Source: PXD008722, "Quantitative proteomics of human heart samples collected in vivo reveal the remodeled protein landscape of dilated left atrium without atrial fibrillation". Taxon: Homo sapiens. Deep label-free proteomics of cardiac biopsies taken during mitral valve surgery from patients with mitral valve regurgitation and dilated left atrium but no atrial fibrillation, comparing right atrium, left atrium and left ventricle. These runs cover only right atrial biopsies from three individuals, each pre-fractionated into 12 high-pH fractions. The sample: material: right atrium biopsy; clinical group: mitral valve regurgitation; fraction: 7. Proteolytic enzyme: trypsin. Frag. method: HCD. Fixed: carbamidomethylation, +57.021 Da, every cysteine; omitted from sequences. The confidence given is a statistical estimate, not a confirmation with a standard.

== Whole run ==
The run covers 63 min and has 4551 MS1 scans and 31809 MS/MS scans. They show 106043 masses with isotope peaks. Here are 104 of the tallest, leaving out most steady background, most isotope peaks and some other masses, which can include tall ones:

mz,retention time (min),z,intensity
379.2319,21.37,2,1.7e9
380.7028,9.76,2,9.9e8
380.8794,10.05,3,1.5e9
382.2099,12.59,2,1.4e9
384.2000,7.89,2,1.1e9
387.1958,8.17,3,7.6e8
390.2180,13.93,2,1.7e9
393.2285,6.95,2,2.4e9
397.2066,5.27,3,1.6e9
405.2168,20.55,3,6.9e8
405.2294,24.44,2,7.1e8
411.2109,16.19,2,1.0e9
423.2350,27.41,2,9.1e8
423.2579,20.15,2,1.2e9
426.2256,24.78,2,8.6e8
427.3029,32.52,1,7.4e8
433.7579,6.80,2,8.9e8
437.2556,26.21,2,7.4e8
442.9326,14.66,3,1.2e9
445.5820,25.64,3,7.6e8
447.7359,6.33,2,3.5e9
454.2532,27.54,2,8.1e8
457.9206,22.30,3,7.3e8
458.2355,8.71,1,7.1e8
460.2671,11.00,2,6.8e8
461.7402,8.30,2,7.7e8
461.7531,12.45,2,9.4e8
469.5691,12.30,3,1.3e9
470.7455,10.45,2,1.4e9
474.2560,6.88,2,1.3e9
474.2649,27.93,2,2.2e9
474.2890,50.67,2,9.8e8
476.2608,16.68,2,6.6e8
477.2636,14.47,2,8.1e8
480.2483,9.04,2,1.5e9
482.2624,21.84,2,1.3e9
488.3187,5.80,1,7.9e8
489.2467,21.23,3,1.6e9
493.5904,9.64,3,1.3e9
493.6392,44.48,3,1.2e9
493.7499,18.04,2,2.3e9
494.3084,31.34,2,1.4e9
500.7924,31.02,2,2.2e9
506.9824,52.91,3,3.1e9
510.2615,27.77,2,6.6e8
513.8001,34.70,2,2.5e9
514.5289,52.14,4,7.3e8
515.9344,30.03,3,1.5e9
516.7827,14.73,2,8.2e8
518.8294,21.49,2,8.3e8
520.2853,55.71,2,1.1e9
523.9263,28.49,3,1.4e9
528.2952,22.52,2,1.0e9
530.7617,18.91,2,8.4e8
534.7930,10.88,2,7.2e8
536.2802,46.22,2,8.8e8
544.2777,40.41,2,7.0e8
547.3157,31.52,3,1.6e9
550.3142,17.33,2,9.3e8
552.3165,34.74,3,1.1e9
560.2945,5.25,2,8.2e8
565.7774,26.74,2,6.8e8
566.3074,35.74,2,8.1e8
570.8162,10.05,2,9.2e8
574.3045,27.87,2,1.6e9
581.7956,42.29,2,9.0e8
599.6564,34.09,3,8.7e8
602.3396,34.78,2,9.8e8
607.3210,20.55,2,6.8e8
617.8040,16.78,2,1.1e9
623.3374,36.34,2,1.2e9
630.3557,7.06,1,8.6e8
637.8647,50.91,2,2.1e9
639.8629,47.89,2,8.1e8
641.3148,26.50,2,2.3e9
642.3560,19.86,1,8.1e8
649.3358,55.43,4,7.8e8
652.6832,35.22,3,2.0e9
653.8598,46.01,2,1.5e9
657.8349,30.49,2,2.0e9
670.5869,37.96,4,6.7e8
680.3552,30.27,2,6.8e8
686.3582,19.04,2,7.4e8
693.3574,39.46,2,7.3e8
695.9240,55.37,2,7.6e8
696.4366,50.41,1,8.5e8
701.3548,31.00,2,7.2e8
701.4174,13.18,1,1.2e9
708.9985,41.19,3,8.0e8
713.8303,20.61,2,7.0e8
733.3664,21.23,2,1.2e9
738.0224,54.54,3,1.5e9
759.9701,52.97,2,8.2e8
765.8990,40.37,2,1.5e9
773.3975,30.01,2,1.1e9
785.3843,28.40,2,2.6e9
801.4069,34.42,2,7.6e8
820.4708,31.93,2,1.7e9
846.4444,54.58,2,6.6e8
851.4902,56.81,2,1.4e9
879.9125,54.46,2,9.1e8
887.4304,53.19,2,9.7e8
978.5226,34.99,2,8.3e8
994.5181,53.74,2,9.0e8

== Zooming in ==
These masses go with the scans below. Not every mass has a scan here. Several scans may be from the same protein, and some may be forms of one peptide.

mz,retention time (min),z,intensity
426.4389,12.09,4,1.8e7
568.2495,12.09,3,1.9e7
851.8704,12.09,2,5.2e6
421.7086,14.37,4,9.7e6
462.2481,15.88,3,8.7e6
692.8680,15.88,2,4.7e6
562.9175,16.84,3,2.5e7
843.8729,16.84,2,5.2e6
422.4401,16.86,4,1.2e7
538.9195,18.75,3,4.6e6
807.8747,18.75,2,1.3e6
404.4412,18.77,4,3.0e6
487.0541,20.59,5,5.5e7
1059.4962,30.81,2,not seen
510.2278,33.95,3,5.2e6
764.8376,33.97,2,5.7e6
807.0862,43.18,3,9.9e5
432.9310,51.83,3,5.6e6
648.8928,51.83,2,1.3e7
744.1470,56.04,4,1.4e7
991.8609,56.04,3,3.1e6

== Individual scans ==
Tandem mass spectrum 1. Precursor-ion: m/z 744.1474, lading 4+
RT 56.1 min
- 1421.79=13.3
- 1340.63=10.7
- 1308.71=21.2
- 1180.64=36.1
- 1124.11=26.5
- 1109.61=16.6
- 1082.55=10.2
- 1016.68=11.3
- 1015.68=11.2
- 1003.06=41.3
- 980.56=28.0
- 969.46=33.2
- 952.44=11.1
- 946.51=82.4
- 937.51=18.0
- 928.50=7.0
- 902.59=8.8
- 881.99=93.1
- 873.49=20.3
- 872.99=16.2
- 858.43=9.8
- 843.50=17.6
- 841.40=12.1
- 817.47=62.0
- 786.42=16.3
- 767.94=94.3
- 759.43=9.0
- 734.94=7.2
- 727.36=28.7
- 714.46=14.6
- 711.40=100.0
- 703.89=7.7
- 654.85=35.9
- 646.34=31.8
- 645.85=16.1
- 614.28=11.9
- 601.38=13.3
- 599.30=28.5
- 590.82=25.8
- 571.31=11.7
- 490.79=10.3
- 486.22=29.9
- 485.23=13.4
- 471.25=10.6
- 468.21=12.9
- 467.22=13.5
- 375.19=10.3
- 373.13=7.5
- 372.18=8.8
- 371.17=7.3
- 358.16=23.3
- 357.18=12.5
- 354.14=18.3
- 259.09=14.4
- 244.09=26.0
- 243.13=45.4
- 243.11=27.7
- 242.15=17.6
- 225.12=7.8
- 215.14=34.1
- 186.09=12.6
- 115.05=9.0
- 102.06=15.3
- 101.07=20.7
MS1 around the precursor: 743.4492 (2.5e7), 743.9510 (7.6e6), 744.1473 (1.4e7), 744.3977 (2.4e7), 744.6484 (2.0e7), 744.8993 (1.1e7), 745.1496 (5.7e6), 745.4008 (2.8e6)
Plausible peptides:
  LEDQLQGGQLEEVILQAEHELNLARK (99%)
Assignments: 711.40 = y12 2+, 767.94 = y13 2+, 881.99 = y15 2+, 946.51 = y16 2+, 817.47 = y14 2+, 243.13 = b2, 1003.06 = y17 2+, 1180.64 = y10, 654.85 = y11 2+, 215.14 = a2, 969.46 = b9, 646.34 = y11-NH3 2+, 486.22 = b4, 727.36 = b6, 599.30 = b5, 980.56 = y8, 243.11 = internal QGG, 1124.11 = y20 2+, 244.09 = internal DQ, 590.82 = y10 2+, 358.16 = b3, 1308.71 = y11, 101.07 = immonium Q, 873.49 = y15-NH3 2+, 937.51 = y16-H2O 2+, 843.50 = y7, 242.15 = internal QL, 1109.61 = y9, 872.99 = y15-H2O 2+, 645.85 = y11-H2O 2+, 102.06 = immonium E, 714.46 = y6, 259.09 = internal EE, 485.23 = internal DQLQ, 1421.79 = y12, 601.38 = y5, 468.21 = b4-H2O, 186.09 = internal QG, 357.18 = internal DQL, 841.40 = b8, 571.31 = a5, 952.44 = b9-NH3, 1340.63 = b12, 471.25 = internal LEEV, 490.79 = y8 2+, 1082.55 = b10, 115.05 = internal GG, 759.43 = y13-NH3 2+, 372.18 = internal LEE, 225.12 = b2-H2O, 373.13 = internal EDQ, 371.17 = internal QGGQ

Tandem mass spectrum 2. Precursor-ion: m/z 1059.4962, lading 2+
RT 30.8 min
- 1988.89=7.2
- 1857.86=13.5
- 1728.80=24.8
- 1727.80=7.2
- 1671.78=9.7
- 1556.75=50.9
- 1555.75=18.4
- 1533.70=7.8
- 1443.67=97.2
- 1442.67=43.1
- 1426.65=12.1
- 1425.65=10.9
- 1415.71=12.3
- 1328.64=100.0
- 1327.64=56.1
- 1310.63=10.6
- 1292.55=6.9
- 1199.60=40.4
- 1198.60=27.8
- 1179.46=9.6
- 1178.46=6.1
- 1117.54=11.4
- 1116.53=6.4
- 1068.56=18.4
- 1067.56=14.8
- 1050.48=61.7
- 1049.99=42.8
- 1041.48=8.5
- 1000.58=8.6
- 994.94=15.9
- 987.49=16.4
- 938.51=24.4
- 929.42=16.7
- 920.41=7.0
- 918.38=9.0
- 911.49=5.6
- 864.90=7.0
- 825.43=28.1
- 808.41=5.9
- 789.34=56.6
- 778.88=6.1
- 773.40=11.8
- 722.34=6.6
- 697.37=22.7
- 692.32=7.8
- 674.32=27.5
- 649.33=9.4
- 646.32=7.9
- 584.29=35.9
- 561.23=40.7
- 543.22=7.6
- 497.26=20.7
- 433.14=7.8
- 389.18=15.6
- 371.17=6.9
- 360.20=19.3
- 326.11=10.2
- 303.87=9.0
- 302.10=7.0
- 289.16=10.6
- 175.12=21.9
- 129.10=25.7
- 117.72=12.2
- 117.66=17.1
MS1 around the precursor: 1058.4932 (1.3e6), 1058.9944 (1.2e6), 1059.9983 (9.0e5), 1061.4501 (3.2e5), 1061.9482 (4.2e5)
Plausible peptides:
  KMEGDLNEM[Oxidation]EIQLGHSNR at M+1 (90%)
Assignments: 1443.67 = y12, 1050.48 = precursor-NH3 2+, 1556.75 = y13, 1049.99 = precursor-H2O 2+, 561.23 = b5, 674.32 = b6, 1728.80 = y15, 175.12 = y1, 929.42 = y16 2+, 994.94 = y17 2+, 389.18 = b3, 1857.86 = y16, 1426.65 = y12-NH3, 1425.65 = y12-H2O, 289.16 = y2, 1671.78 = y14, 646.32 = a6, 433.14 = internal MEGD, 543.22 = b5-H2O, 1988.89 = y17, 302.10 = internal EGD, 864.90 = y15 2+, 920.41 = y16-H2O 2+, 371.17 = b3-H2O, 722.34 = y12 2+, 778.88 = y13 2+

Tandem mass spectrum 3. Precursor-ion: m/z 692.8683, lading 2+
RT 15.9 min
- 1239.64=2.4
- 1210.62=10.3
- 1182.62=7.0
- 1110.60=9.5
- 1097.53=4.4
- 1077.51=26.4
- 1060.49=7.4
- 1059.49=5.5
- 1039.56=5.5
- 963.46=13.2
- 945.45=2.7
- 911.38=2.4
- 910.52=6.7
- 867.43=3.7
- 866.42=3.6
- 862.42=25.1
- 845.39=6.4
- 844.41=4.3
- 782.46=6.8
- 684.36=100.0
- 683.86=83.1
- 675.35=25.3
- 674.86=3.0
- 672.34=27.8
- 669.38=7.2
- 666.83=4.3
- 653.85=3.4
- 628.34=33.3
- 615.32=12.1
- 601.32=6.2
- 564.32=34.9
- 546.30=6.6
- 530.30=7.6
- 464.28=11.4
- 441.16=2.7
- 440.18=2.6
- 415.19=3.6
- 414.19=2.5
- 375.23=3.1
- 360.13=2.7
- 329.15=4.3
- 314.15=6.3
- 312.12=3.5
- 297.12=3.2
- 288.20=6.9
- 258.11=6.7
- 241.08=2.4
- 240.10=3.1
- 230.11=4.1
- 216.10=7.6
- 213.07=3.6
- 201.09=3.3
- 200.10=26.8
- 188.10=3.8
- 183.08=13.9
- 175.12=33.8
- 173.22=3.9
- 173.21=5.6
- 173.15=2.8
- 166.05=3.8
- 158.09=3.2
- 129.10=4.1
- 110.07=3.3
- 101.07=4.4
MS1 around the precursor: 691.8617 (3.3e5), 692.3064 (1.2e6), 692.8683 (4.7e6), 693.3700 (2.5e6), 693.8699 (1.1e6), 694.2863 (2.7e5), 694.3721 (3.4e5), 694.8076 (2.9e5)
Plausible peptides:
  QEAEQLRNQIR (99%)
Assignments: 684.36 = precursor-NH3 2+, 683.86 = precursor-H2O 2+, 564.32 = y9 2+, 175.12 = y1, 183.08 = internal EA-H2O, 464.28 = y7 2+, 1210.62 = b10, 1110.60 = y9-NH3, 530.30 = y4, 669.38 = y5-NH3, 1182.62 = a10, 288.20 = y2, 782.46 = y6-NH3, 258.11 = b2, 910.52 = y7-NH3, 1039.56 = y8-NH3, 1097.53 = b9, 101.07 = a1, 329.15 = b3, 230.11 = a2, 312.12 = b3-NH3, 201.09 = internal EA, 158.09 = y1-NH3, 240.10 = b2-H2O, 441.16 = b4-NH3, 440.18 = b4-H2O, 1239.64 = y10-NH3, 241.08 = b2-NH3

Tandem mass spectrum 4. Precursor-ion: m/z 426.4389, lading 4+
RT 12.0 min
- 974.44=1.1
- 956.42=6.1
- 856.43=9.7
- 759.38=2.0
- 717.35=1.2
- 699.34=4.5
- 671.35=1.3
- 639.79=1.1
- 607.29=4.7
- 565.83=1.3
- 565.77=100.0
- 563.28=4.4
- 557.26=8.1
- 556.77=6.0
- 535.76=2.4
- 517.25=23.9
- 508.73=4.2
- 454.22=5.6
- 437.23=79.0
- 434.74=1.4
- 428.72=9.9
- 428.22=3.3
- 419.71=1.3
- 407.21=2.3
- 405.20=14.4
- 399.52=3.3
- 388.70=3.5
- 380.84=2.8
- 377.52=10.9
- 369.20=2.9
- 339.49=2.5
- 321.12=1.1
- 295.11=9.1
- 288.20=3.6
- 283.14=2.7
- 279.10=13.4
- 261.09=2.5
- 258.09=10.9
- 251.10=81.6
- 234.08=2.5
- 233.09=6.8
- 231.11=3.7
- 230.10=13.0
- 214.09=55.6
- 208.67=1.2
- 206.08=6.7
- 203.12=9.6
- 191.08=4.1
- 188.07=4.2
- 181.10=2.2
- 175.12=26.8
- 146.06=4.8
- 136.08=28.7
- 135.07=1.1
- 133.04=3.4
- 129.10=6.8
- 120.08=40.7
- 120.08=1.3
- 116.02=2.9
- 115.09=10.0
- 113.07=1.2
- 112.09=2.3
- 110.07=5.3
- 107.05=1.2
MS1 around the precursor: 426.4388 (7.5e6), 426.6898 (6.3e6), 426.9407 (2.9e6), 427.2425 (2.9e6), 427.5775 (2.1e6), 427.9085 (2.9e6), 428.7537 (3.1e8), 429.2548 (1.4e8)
Plausible peptides:
  DYFM[Oxidation]PCPGRGHGHR (99%)
Assignments: 565.77 = y10 2+, 251.10 = a2, 437.23 = y8 2+, 120.08 = immonium F, 136.08 = immonium Y, 175.12 = y1, 517.25 = y9 2+, 279.10 = b2, 230.10 = internal PC-CO, 258.09 = internal PC, 377.52 = y10 3+, 428.72 = y8-NH3 2+, 856.43 = y8-NH3, 295.11 = internal FM[Oxidation], 557.26 = y10-NH3 2+, 110.07 = immonium H, 563.28 = y5, 508.73 = y9-NH3 2+, 388.70 = y7 2+, 133.04 = immonium C(cam), 369.20 = y3, 261.09 = b2-H2O, 112.09 = immonium R-NH3, 759.38 = y7-NH3

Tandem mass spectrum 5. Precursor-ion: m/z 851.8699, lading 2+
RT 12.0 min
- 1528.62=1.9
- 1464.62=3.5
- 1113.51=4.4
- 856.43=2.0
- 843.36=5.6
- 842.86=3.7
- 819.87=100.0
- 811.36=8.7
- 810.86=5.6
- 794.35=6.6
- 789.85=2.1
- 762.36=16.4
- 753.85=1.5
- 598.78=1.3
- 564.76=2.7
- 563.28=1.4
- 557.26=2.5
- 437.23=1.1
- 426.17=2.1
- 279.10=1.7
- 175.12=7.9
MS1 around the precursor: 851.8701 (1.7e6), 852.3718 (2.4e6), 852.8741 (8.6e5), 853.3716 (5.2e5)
The same neutral mass as scan 4, in a different charge state and at about the same time. Shared peaks include scan 4's b2, y1, y5 and y8 2+.
Plausible peptides:
  DYFM[Oxidation]PCPGRGHGHR (90%)
Assignments: 819.87 = precursor-CH4SO 2+, 762.36 = y13-CH4SO 2+, 175.12 = y1, 794.35 = y13 2+, 843.36 = precursor-NH3 2+, 1113.51 = y10-NH3, 842.86 = precursor-H2O 2+, 1464.62 = b13-CH4SO, 557.26 = y10-NH3 2+, 426.17 = b3, 856.43 = y8-NH3, 1528.62 = b13, 279.10 = b2, 563.28 = y5, 437.23 = y8 2+

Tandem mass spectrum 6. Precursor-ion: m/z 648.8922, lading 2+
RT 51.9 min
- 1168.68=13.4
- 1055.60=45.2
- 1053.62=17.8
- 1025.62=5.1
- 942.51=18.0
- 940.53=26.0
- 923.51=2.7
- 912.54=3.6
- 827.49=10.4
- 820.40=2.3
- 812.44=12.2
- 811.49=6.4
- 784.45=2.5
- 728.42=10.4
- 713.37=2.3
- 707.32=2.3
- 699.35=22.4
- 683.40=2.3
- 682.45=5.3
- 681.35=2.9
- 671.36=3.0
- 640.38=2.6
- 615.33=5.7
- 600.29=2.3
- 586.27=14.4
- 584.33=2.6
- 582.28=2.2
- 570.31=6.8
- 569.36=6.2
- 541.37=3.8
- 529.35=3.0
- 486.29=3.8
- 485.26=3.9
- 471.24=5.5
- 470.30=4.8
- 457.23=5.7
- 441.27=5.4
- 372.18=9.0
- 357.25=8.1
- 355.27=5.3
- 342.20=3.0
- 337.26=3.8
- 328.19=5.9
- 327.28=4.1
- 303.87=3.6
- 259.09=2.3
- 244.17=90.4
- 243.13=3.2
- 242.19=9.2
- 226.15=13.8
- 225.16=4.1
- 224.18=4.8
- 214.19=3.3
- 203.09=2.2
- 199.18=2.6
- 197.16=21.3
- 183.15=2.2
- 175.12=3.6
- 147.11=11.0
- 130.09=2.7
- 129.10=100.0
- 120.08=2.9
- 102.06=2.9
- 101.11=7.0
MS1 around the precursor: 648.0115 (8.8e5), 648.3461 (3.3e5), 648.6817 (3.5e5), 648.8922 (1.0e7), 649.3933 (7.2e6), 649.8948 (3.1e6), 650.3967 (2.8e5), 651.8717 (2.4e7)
Plausible peptides:
  KILDVLEEIPK (99%)
Assignments: 129.10 = y1-H2O, 244.17 = y2, 1055.60 = y9, 940.53 = b8, 942.51 = y8, 1053.62 = b9, 226.15 = y2-H2O, 1168.68 = y10, 147.11 = y1, 728.42 = y6, 827.49 = y7, 242.19 = b2, 372.18 = internal LEE, 357.25 = y3, 101.11 = a1, 811.49 = b7, 569.36 = b5, 328.19 = internal LDV, 457.23 = internal DVLE, 615.33 = y5, 471.24 = internal VLEE, 441.27 = internal ILDV, 682.45 = b6, 355.27 = b3, 1025.62 = a9, 470.30 = b4, 224.18 = b2-H2O, 225.16 = b2-NH3, 327.28 = a3, 485.26 = internal LEEI, 337.26 = b3-H2O, 486.29 = y4, 541.37 = a5, 912.54 = a8, 214.19 = a2, 243.13 = internal LE, 342.20 = internal ILD, 102.06 = immonium E, 923.51 = b8-NH3, 130.09 = y1-NH3, 640.38 = precursor-NH3 2+, 259.09 = internal EE

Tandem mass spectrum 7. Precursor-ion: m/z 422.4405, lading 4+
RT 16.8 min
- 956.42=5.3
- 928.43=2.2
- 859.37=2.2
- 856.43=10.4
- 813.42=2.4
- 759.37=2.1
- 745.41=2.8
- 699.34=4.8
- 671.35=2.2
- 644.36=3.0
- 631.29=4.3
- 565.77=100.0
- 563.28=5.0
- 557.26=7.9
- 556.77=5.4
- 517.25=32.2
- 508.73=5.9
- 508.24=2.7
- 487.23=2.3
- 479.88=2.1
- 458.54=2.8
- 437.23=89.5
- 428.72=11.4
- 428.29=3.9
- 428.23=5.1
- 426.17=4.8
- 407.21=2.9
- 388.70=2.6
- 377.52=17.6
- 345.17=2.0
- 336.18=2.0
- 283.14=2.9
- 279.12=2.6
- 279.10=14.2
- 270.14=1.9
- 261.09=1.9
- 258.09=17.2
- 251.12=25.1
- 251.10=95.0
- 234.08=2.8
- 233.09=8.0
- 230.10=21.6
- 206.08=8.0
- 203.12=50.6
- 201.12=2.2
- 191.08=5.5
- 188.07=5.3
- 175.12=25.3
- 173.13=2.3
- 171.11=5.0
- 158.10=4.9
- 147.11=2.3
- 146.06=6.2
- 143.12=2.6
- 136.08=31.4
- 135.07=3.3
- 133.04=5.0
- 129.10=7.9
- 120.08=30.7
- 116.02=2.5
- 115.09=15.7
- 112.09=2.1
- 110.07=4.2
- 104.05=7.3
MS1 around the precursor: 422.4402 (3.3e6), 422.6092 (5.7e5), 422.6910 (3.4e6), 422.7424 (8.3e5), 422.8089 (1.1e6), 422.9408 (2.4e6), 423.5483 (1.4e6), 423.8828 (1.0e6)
Compared with scan 5, the neutral mass is about 15.99 Da lighter. Shared peaks include that scan's b2, b3, y1, y5 and y8 2+.
Plausible peptides:
  DYFMPCPGRGHGHR (99%)
Assignments: 565.77 = y10 2+, 251.10 = a2, 437.23 = y8 2+, 517.25 = y9 2+, 136.08 = immonium Y, 120.08 = immonium F, 175.12 = y1, 251.12 = internal FM-CO, 230.10 = internal PC-CO, 377.52 = y10 3+, 258.09 = internal PC, 279.10 = b2, 428.72 = y8-NH3 2+, 856.43 = y8-NH3, 557.26 = y10-NH3 2+, 104.05 = immonium M, 508.73 = y9-NH3 2+, 563.28 = y5, 133.04 = immonium C(cam), 426.17 = b3, 631.29 = y11 2+, 110.07 = immonium H, 279.12 = internal FM, 388.70 = y7 2+, 112.09 = immonium R-NH3, 759.37 = y7-NH3, 345.17 = y9 3+, 261.09 = b2-H2O

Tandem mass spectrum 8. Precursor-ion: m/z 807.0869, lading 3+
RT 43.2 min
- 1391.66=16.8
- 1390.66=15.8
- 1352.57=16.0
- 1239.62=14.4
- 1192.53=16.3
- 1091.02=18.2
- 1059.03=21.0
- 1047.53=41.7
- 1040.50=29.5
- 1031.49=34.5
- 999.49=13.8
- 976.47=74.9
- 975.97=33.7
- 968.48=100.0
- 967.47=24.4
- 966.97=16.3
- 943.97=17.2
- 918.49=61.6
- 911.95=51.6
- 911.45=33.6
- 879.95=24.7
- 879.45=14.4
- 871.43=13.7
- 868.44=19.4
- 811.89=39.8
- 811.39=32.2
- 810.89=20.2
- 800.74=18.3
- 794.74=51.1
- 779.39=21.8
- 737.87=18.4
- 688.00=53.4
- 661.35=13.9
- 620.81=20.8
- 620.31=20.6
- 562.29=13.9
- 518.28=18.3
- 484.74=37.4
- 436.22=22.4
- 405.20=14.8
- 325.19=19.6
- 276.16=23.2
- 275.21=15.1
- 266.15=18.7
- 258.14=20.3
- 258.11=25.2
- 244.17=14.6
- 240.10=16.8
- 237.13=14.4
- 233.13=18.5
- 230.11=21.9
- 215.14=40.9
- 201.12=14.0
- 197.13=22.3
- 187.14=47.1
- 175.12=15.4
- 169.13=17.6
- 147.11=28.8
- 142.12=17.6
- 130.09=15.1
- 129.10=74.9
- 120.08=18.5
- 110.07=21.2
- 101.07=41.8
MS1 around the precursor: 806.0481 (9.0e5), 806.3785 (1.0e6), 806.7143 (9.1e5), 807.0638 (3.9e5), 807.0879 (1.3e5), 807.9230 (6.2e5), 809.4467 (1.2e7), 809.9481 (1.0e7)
Plausible peptides:
  INAKLEQQTDDLEGSLEQEKK at M+3 (80%)
Assignments: 129.10 = y1-H2O, 918.49 = y8, 101.07 = immonium Q, 1047.53 = y9, 147.11 = y1, 258.14 = y4-NH3 2+, 1391.66 = y12 isotope, 1390.66 = y12, 130.09 = y1-NH3, 275.21 = y2, 562.29 = b10-H2O 2+, 661.35 = y5

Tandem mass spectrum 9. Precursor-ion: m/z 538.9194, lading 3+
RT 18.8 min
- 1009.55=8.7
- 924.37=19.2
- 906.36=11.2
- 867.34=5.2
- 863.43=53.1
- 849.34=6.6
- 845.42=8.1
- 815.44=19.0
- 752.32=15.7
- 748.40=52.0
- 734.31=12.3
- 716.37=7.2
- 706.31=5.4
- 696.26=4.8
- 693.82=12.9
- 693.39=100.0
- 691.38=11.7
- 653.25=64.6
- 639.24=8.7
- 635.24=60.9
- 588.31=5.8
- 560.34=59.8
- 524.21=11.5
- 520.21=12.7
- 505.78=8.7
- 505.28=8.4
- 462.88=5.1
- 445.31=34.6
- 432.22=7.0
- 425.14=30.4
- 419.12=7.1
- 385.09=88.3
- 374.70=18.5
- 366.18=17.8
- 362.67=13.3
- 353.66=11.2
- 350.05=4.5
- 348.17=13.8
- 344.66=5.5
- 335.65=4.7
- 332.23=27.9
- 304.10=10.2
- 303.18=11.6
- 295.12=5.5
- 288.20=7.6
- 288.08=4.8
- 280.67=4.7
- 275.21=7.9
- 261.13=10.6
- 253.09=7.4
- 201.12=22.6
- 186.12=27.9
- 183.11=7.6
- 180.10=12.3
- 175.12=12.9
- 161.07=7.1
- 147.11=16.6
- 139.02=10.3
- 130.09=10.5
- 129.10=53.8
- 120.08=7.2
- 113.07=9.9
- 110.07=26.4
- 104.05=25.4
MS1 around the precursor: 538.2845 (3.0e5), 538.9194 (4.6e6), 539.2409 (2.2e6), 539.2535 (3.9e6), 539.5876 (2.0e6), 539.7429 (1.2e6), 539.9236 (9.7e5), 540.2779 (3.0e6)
Plausible peptides:
  EVHGN[Deamidated]DVDGMDLGKK (95%)
Assignments: 653.25 = b6, 635.24 = b6-H2O, 560.34 = y5, 129.10 = y1-H2O, 863.43 = y8, 748.40 = y7, 445.31 = y4, 425.14 = internal HGN[Deamidated]D, 186.12 = internal GK, 332.23 = y3, 110.07 = immonium H, 104.05 = immonium M, 201.12 = a2, 924.37 = b9, 374.70 = y7 2+, 366.18 = b3, 147.11 = y1, 752.32 = b7, 348.17 = b3-H2O, 693.82 = y13 2+, 520.21 = b5-H2O, 734.31 = b7-H2O, 691.38 = y6, 906.36 = b9-H2O, 130.09 = y1-NH3, 304.10 = internal DGM, 845.42 = y8-H2O, 275.21 = y2, 419.12 = internal DGMD, 432.22 = y8 2+, 849.34 = b8-H2O, 867.34 = b8, 462.88 = y13 3+, 288.08 = internal GN[Deamidated]D, 280.67 = y5 2+

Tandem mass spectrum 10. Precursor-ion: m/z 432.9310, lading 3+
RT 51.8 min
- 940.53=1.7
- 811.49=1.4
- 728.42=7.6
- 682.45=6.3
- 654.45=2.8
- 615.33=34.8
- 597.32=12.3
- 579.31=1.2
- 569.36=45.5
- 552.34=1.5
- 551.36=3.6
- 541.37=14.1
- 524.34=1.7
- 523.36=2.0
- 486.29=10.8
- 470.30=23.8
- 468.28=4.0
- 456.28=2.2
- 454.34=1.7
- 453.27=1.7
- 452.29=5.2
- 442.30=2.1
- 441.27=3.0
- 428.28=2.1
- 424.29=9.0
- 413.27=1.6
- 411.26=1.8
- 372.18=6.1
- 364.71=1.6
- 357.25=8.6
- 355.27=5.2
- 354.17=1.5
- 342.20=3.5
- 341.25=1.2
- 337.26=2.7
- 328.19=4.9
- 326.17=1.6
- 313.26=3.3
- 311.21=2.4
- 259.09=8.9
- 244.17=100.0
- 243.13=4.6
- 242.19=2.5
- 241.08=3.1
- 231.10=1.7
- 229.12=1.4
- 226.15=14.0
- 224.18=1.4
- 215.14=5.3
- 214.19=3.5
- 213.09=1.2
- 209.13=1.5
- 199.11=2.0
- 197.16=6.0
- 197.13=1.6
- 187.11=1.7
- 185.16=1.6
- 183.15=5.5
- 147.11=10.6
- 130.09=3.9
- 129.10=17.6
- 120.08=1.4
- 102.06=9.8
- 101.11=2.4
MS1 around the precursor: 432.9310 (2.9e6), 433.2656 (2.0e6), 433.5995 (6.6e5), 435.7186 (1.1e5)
Same neutral mass as scan 6, in a different charge state and at about the same time. The peaks in common include that scan's b7, b8, y1, y2, y3, y4, y5 and y6.
Plausible peptides:
  KILDVLEEIPK (99%)
Assignments: 244.17 = y2, 569.36 = b5, 615.33 = y5, 470.30 = b4, 129.10 = y1-H2O, 541.37 = a5, 226.15 = y2-H2O, 597.32 = y5-H2O, 486.29 = y4, 147.11 = y1, 102.06 = immonium E, 259.09 = internal EE, 357.25 = y3, 728.42 = y6, 682.45 = b6, 372.18 = internal LEE, 215.14 = internal LE-CO, 452.29 = b4-H2O, 355.27 = b3, 328.19 = internal LDV, 243.13 = internal LE, 468.28 = y4-H2O, 130.09 = y1-NH3, 551.36 = b5-H2O, 342.20 = internal ILD, 214.19 = a2, 241.08 = internal EE-H2O, 441.27 = internal ILDV, 654.45 = a6, 337.26 = b3-H2O, 242.19 = b2, 101.11 = a1, 442.30 = a4, 453.27 = b4-NH3, 940.53 = b8, 231.10 = internal EE-CO, 364.71 = y6 2+, 552.34 = b5-NH3, 354.17 = internal LEE-H2O, 224.18 = b2-H2O, 811.49 = b7, 229.12 = internal LD

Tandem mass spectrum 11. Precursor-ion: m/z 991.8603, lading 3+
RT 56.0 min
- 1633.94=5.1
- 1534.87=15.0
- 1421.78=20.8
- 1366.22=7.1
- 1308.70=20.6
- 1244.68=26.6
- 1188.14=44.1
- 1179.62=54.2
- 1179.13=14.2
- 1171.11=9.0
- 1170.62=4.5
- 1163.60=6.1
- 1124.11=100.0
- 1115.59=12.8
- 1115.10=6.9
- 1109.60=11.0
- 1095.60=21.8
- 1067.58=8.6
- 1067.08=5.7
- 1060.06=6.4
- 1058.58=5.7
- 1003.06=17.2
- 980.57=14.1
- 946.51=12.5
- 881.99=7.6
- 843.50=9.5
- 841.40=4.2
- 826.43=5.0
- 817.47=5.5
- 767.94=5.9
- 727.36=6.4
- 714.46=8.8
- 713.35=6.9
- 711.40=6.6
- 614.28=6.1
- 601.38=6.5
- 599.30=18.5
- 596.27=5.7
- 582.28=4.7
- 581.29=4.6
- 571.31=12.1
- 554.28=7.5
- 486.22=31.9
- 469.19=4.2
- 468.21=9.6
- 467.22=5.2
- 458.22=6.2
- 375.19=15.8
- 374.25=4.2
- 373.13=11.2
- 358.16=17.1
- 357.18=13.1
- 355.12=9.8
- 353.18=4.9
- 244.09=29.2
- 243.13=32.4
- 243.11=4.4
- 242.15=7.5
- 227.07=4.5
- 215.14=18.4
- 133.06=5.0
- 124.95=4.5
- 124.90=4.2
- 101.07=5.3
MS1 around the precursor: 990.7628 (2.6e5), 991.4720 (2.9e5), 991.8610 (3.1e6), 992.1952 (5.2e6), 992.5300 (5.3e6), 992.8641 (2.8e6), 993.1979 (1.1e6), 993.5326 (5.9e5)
Same neutral mass as scan 1, in a different charge state and at about the same time. Shared peaks include scan 1's y12, y12 2+, y13 2+, y14 2+, y15 2+, y16 2+, y17 2+ and y20 2+.
Plausible peptides:
  LEDQLQGGQLEEVILQAEHELNLARK (99%)
Assignments: 1124.11 = y20 2+, 1179.62 = y21-NH3 2+, 1188.14 = y21 2+, 243.13 = b2, 486.22 = b4, 244.09 = internal DQ, 1244.68 = y22 2+, 1095.60 = y19 2+, 1421.78 = y12, 1308.70 = y11, 599.30 = b5, 215.14 = a2, 1003.06 = y17 2+, 358.16 = b3, 1534.87 = y13, 1179.13 = y21-H2O 2+, 980.57 = y8, 357.18 = internal DQL, 1115.59 = y20-NH3 2+, 946.51 = y16 2+, 571.31 = a5, 373.13 = internal EDQ, 1109.60 = y9, 355.12 = internal EDQ-H2O, 468.21 = b4-H2O, 843.50 = y7, 714.46 = y6, 1067.58 = y18 2+ isotope, 881.99 = y15 2+, 242.15 = internal QL, 1366.22 = y24 2+, 1115.10 = y20-H2O 2+, 711.40 = y12 2+, 601.38 = y5, 727.36 = b6, 458.22 = a4, 767.94 = y13 2+, 1058.58 = y18-NH3 2+, 1067.08 = y18 2+, 817.47 = y14 2+, 101.07 = immonium Q, 1633.94 = y14, 582.28 = b5-NH3, 581.29 = b5-H2O, 841.40 = b8, 469.19 = b4-NH3, 374.25 = y3

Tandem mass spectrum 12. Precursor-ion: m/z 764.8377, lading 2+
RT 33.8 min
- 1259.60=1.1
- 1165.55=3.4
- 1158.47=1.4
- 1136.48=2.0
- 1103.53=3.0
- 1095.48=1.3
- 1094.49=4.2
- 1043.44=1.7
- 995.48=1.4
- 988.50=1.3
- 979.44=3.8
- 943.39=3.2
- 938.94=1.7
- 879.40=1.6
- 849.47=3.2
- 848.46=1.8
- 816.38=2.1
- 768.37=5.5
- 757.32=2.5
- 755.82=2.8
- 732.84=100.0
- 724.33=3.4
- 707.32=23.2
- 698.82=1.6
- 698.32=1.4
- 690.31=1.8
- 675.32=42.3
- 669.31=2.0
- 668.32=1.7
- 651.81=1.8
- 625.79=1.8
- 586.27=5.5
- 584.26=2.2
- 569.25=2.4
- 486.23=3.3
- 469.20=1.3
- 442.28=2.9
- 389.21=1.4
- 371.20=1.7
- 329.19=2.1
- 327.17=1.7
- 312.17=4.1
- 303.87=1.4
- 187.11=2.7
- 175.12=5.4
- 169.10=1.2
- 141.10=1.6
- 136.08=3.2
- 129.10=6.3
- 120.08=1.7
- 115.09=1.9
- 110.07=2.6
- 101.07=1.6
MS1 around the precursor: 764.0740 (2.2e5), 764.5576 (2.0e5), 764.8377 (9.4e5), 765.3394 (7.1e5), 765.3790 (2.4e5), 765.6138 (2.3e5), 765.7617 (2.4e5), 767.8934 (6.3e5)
Plausible peptides:
  DVRDYFM[Oxidation]PCPGR (99%)
Assignments: 732.84 = precursor-CH4SO 2+, 675.32 = y11-CH4SO 2+, 707.32 = y11 2+, 586.27 = y5, 175.12 = y1, 312.17 = y3-NH3, 979.44 = y8-CH4SO, 486.23 = b4, 136.08 = immonium Y, 943.39 = b7, 755.82 = precursor-H2O 2+, 187.11 = a2, 569.25 = y5-NH3, 816.38 = y7-CH4SO, 329.19 = y3, 1136.48 = b9-CH4SO, 669.31 = y6-CH4SO, 371.20 = b3, 120.08 = immonium F, 1043.44 = y8, 879.40 = b7-CH4SO, 698.82 = y11-NH3 2+, 1158.47 = y9, 698.32 = y11-H2O 2+, 469.20 = b4-NH3

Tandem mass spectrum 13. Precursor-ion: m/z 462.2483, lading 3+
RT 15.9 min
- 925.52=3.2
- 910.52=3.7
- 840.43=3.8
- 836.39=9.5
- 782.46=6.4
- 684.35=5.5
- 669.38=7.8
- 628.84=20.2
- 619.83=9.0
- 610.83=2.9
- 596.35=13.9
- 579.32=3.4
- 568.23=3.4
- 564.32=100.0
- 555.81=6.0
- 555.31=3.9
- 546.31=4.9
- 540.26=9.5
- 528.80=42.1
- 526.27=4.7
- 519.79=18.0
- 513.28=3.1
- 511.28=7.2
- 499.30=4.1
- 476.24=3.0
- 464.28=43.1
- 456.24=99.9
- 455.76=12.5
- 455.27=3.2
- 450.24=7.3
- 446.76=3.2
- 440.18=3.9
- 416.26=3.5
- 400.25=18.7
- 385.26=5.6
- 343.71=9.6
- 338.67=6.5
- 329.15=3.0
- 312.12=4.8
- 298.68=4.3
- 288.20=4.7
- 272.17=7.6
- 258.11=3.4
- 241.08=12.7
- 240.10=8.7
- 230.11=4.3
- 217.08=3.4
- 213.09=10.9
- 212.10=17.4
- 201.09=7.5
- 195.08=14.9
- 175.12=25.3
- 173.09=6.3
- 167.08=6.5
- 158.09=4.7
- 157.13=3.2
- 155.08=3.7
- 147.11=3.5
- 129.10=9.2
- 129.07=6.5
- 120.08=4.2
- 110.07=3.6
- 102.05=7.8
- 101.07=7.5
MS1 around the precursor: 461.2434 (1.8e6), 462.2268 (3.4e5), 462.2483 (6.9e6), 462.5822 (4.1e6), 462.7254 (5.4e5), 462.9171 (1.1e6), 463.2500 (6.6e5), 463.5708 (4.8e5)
The same neutral mass as scan 3, at another charge and at about the same time. The peaks in common include scan 3's b2, b3, y1, y2, y7 2+ and y9 2+.
Plausible peptides:
  QEAEQLRNQIR (99%)
Assignments: 564.32 = y9 2+, 456.24 = precursor-H2O 3+, 464.28 = y7 2+, 528.80 = y8 2+, 175.12 = y1, 628.84 = y10 2+, 400.25 = y6 2+, 519.79 = y8-H2O 2+, 241.08 = b2-NH3, 455.76 = y7-NH3 2+, 343.71 = y5 2+, 540.26 = b9-H2O 2+, 619.83 = y10-H2O 2+, 240.10 = b2-H2O, 102.05 = immonium E, 669.38 = y5-NH3, 101.07 = a1, 201.09 = internal EA, 782.46 = y6-NH3, 173.09 = internal EA-CO, 555.81 = y9-NH3 2+, 312.12 = b3-NH3, 158.09 = y1-NH3, 288.20 = y2, 230.11 = a2, 555.31 = y9-H2O 2+, 440.18 = b4-H2O, 910.52 = y7-NH3, 416.26 = y3, 258.11 = b2, 568.23 = b5-H2O, 513.28 = y4-NH3, 329.15 = b3, 476.24 = b8-H2O 2+

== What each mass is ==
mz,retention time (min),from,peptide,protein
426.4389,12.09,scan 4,DYFM[Oxidation]PCPGRGHGHR,HPX
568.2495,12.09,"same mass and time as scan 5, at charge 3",DYFM[Oxidation]PCPGRGHGHR,HPX
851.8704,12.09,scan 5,DYFM[Oxidation]PCPGRGHGHR,HPX
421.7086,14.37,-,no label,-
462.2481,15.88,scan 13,QEAEQLRNQIR,GNB2
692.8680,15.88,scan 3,QEAEQLRNQIR,GNB2
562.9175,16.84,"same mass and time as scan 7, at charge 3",DYFMPCPGRGHGHR,HPX
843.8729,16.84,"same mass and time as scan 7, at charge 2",DYFMPCPGRGHGHR,HPX
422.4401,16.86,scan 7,DYFMPCPGRGHGHR,HPX
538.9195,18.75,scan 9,EVHGN[Deamidated]DVDGMDLGKK,MYOZ2
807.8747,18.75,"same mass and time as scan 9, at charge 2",EVHGN[Deamidated]DVDGMDLGKK,MYOZ2
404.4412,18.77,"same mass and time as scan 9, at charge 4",EVHGN[Deamidated]DVDGMDLGKK,MYOZ2
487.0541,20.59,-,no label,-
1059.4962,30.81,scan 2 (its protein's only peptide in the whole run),KMEGDLNEM[Oxidation]EIQLGHSNR at M+1,MYH13 (rests on one peptide)
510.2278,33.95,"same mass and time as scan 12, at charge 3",DVRDYFM[Oxidation]PCPGR,HPX
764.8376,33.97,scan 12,DVRDYFM[Oxidation]PCPGR,HPX
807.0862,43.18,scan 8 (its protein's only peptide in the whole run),INAKLEQQTDDLEGSLEQEKK at M+3 (uncertain),"MYH13, if the peptide is right (rests on one peptide)"
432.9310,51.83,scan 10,KILDVLEEIPK,NDUFA5
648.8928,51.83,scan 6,KILDVLEEIPK,NDUFA5
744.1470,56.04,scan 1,LEDQLQGGQLEEVILQAEHELNLARK,NDUFA5
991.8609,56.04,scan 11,LEDQLQGGQLEEVILQAEHELNLARK,NDUFA5

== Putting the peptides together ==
- Scans 1, 6, 10 and 11: 2 peptides of NADH dehydrogenase [ubiquinone] 1 alpha subcomplex subunit 5 (NDUFA5, Q16718). These scans cover residues 30-40 and 68-93 of its 116 residues.
- Scans 4, 5, 7 and 12: 2 peptides of Hemopexin (HPX, P02790). These scans cover residues 223-239 of its 462 residues.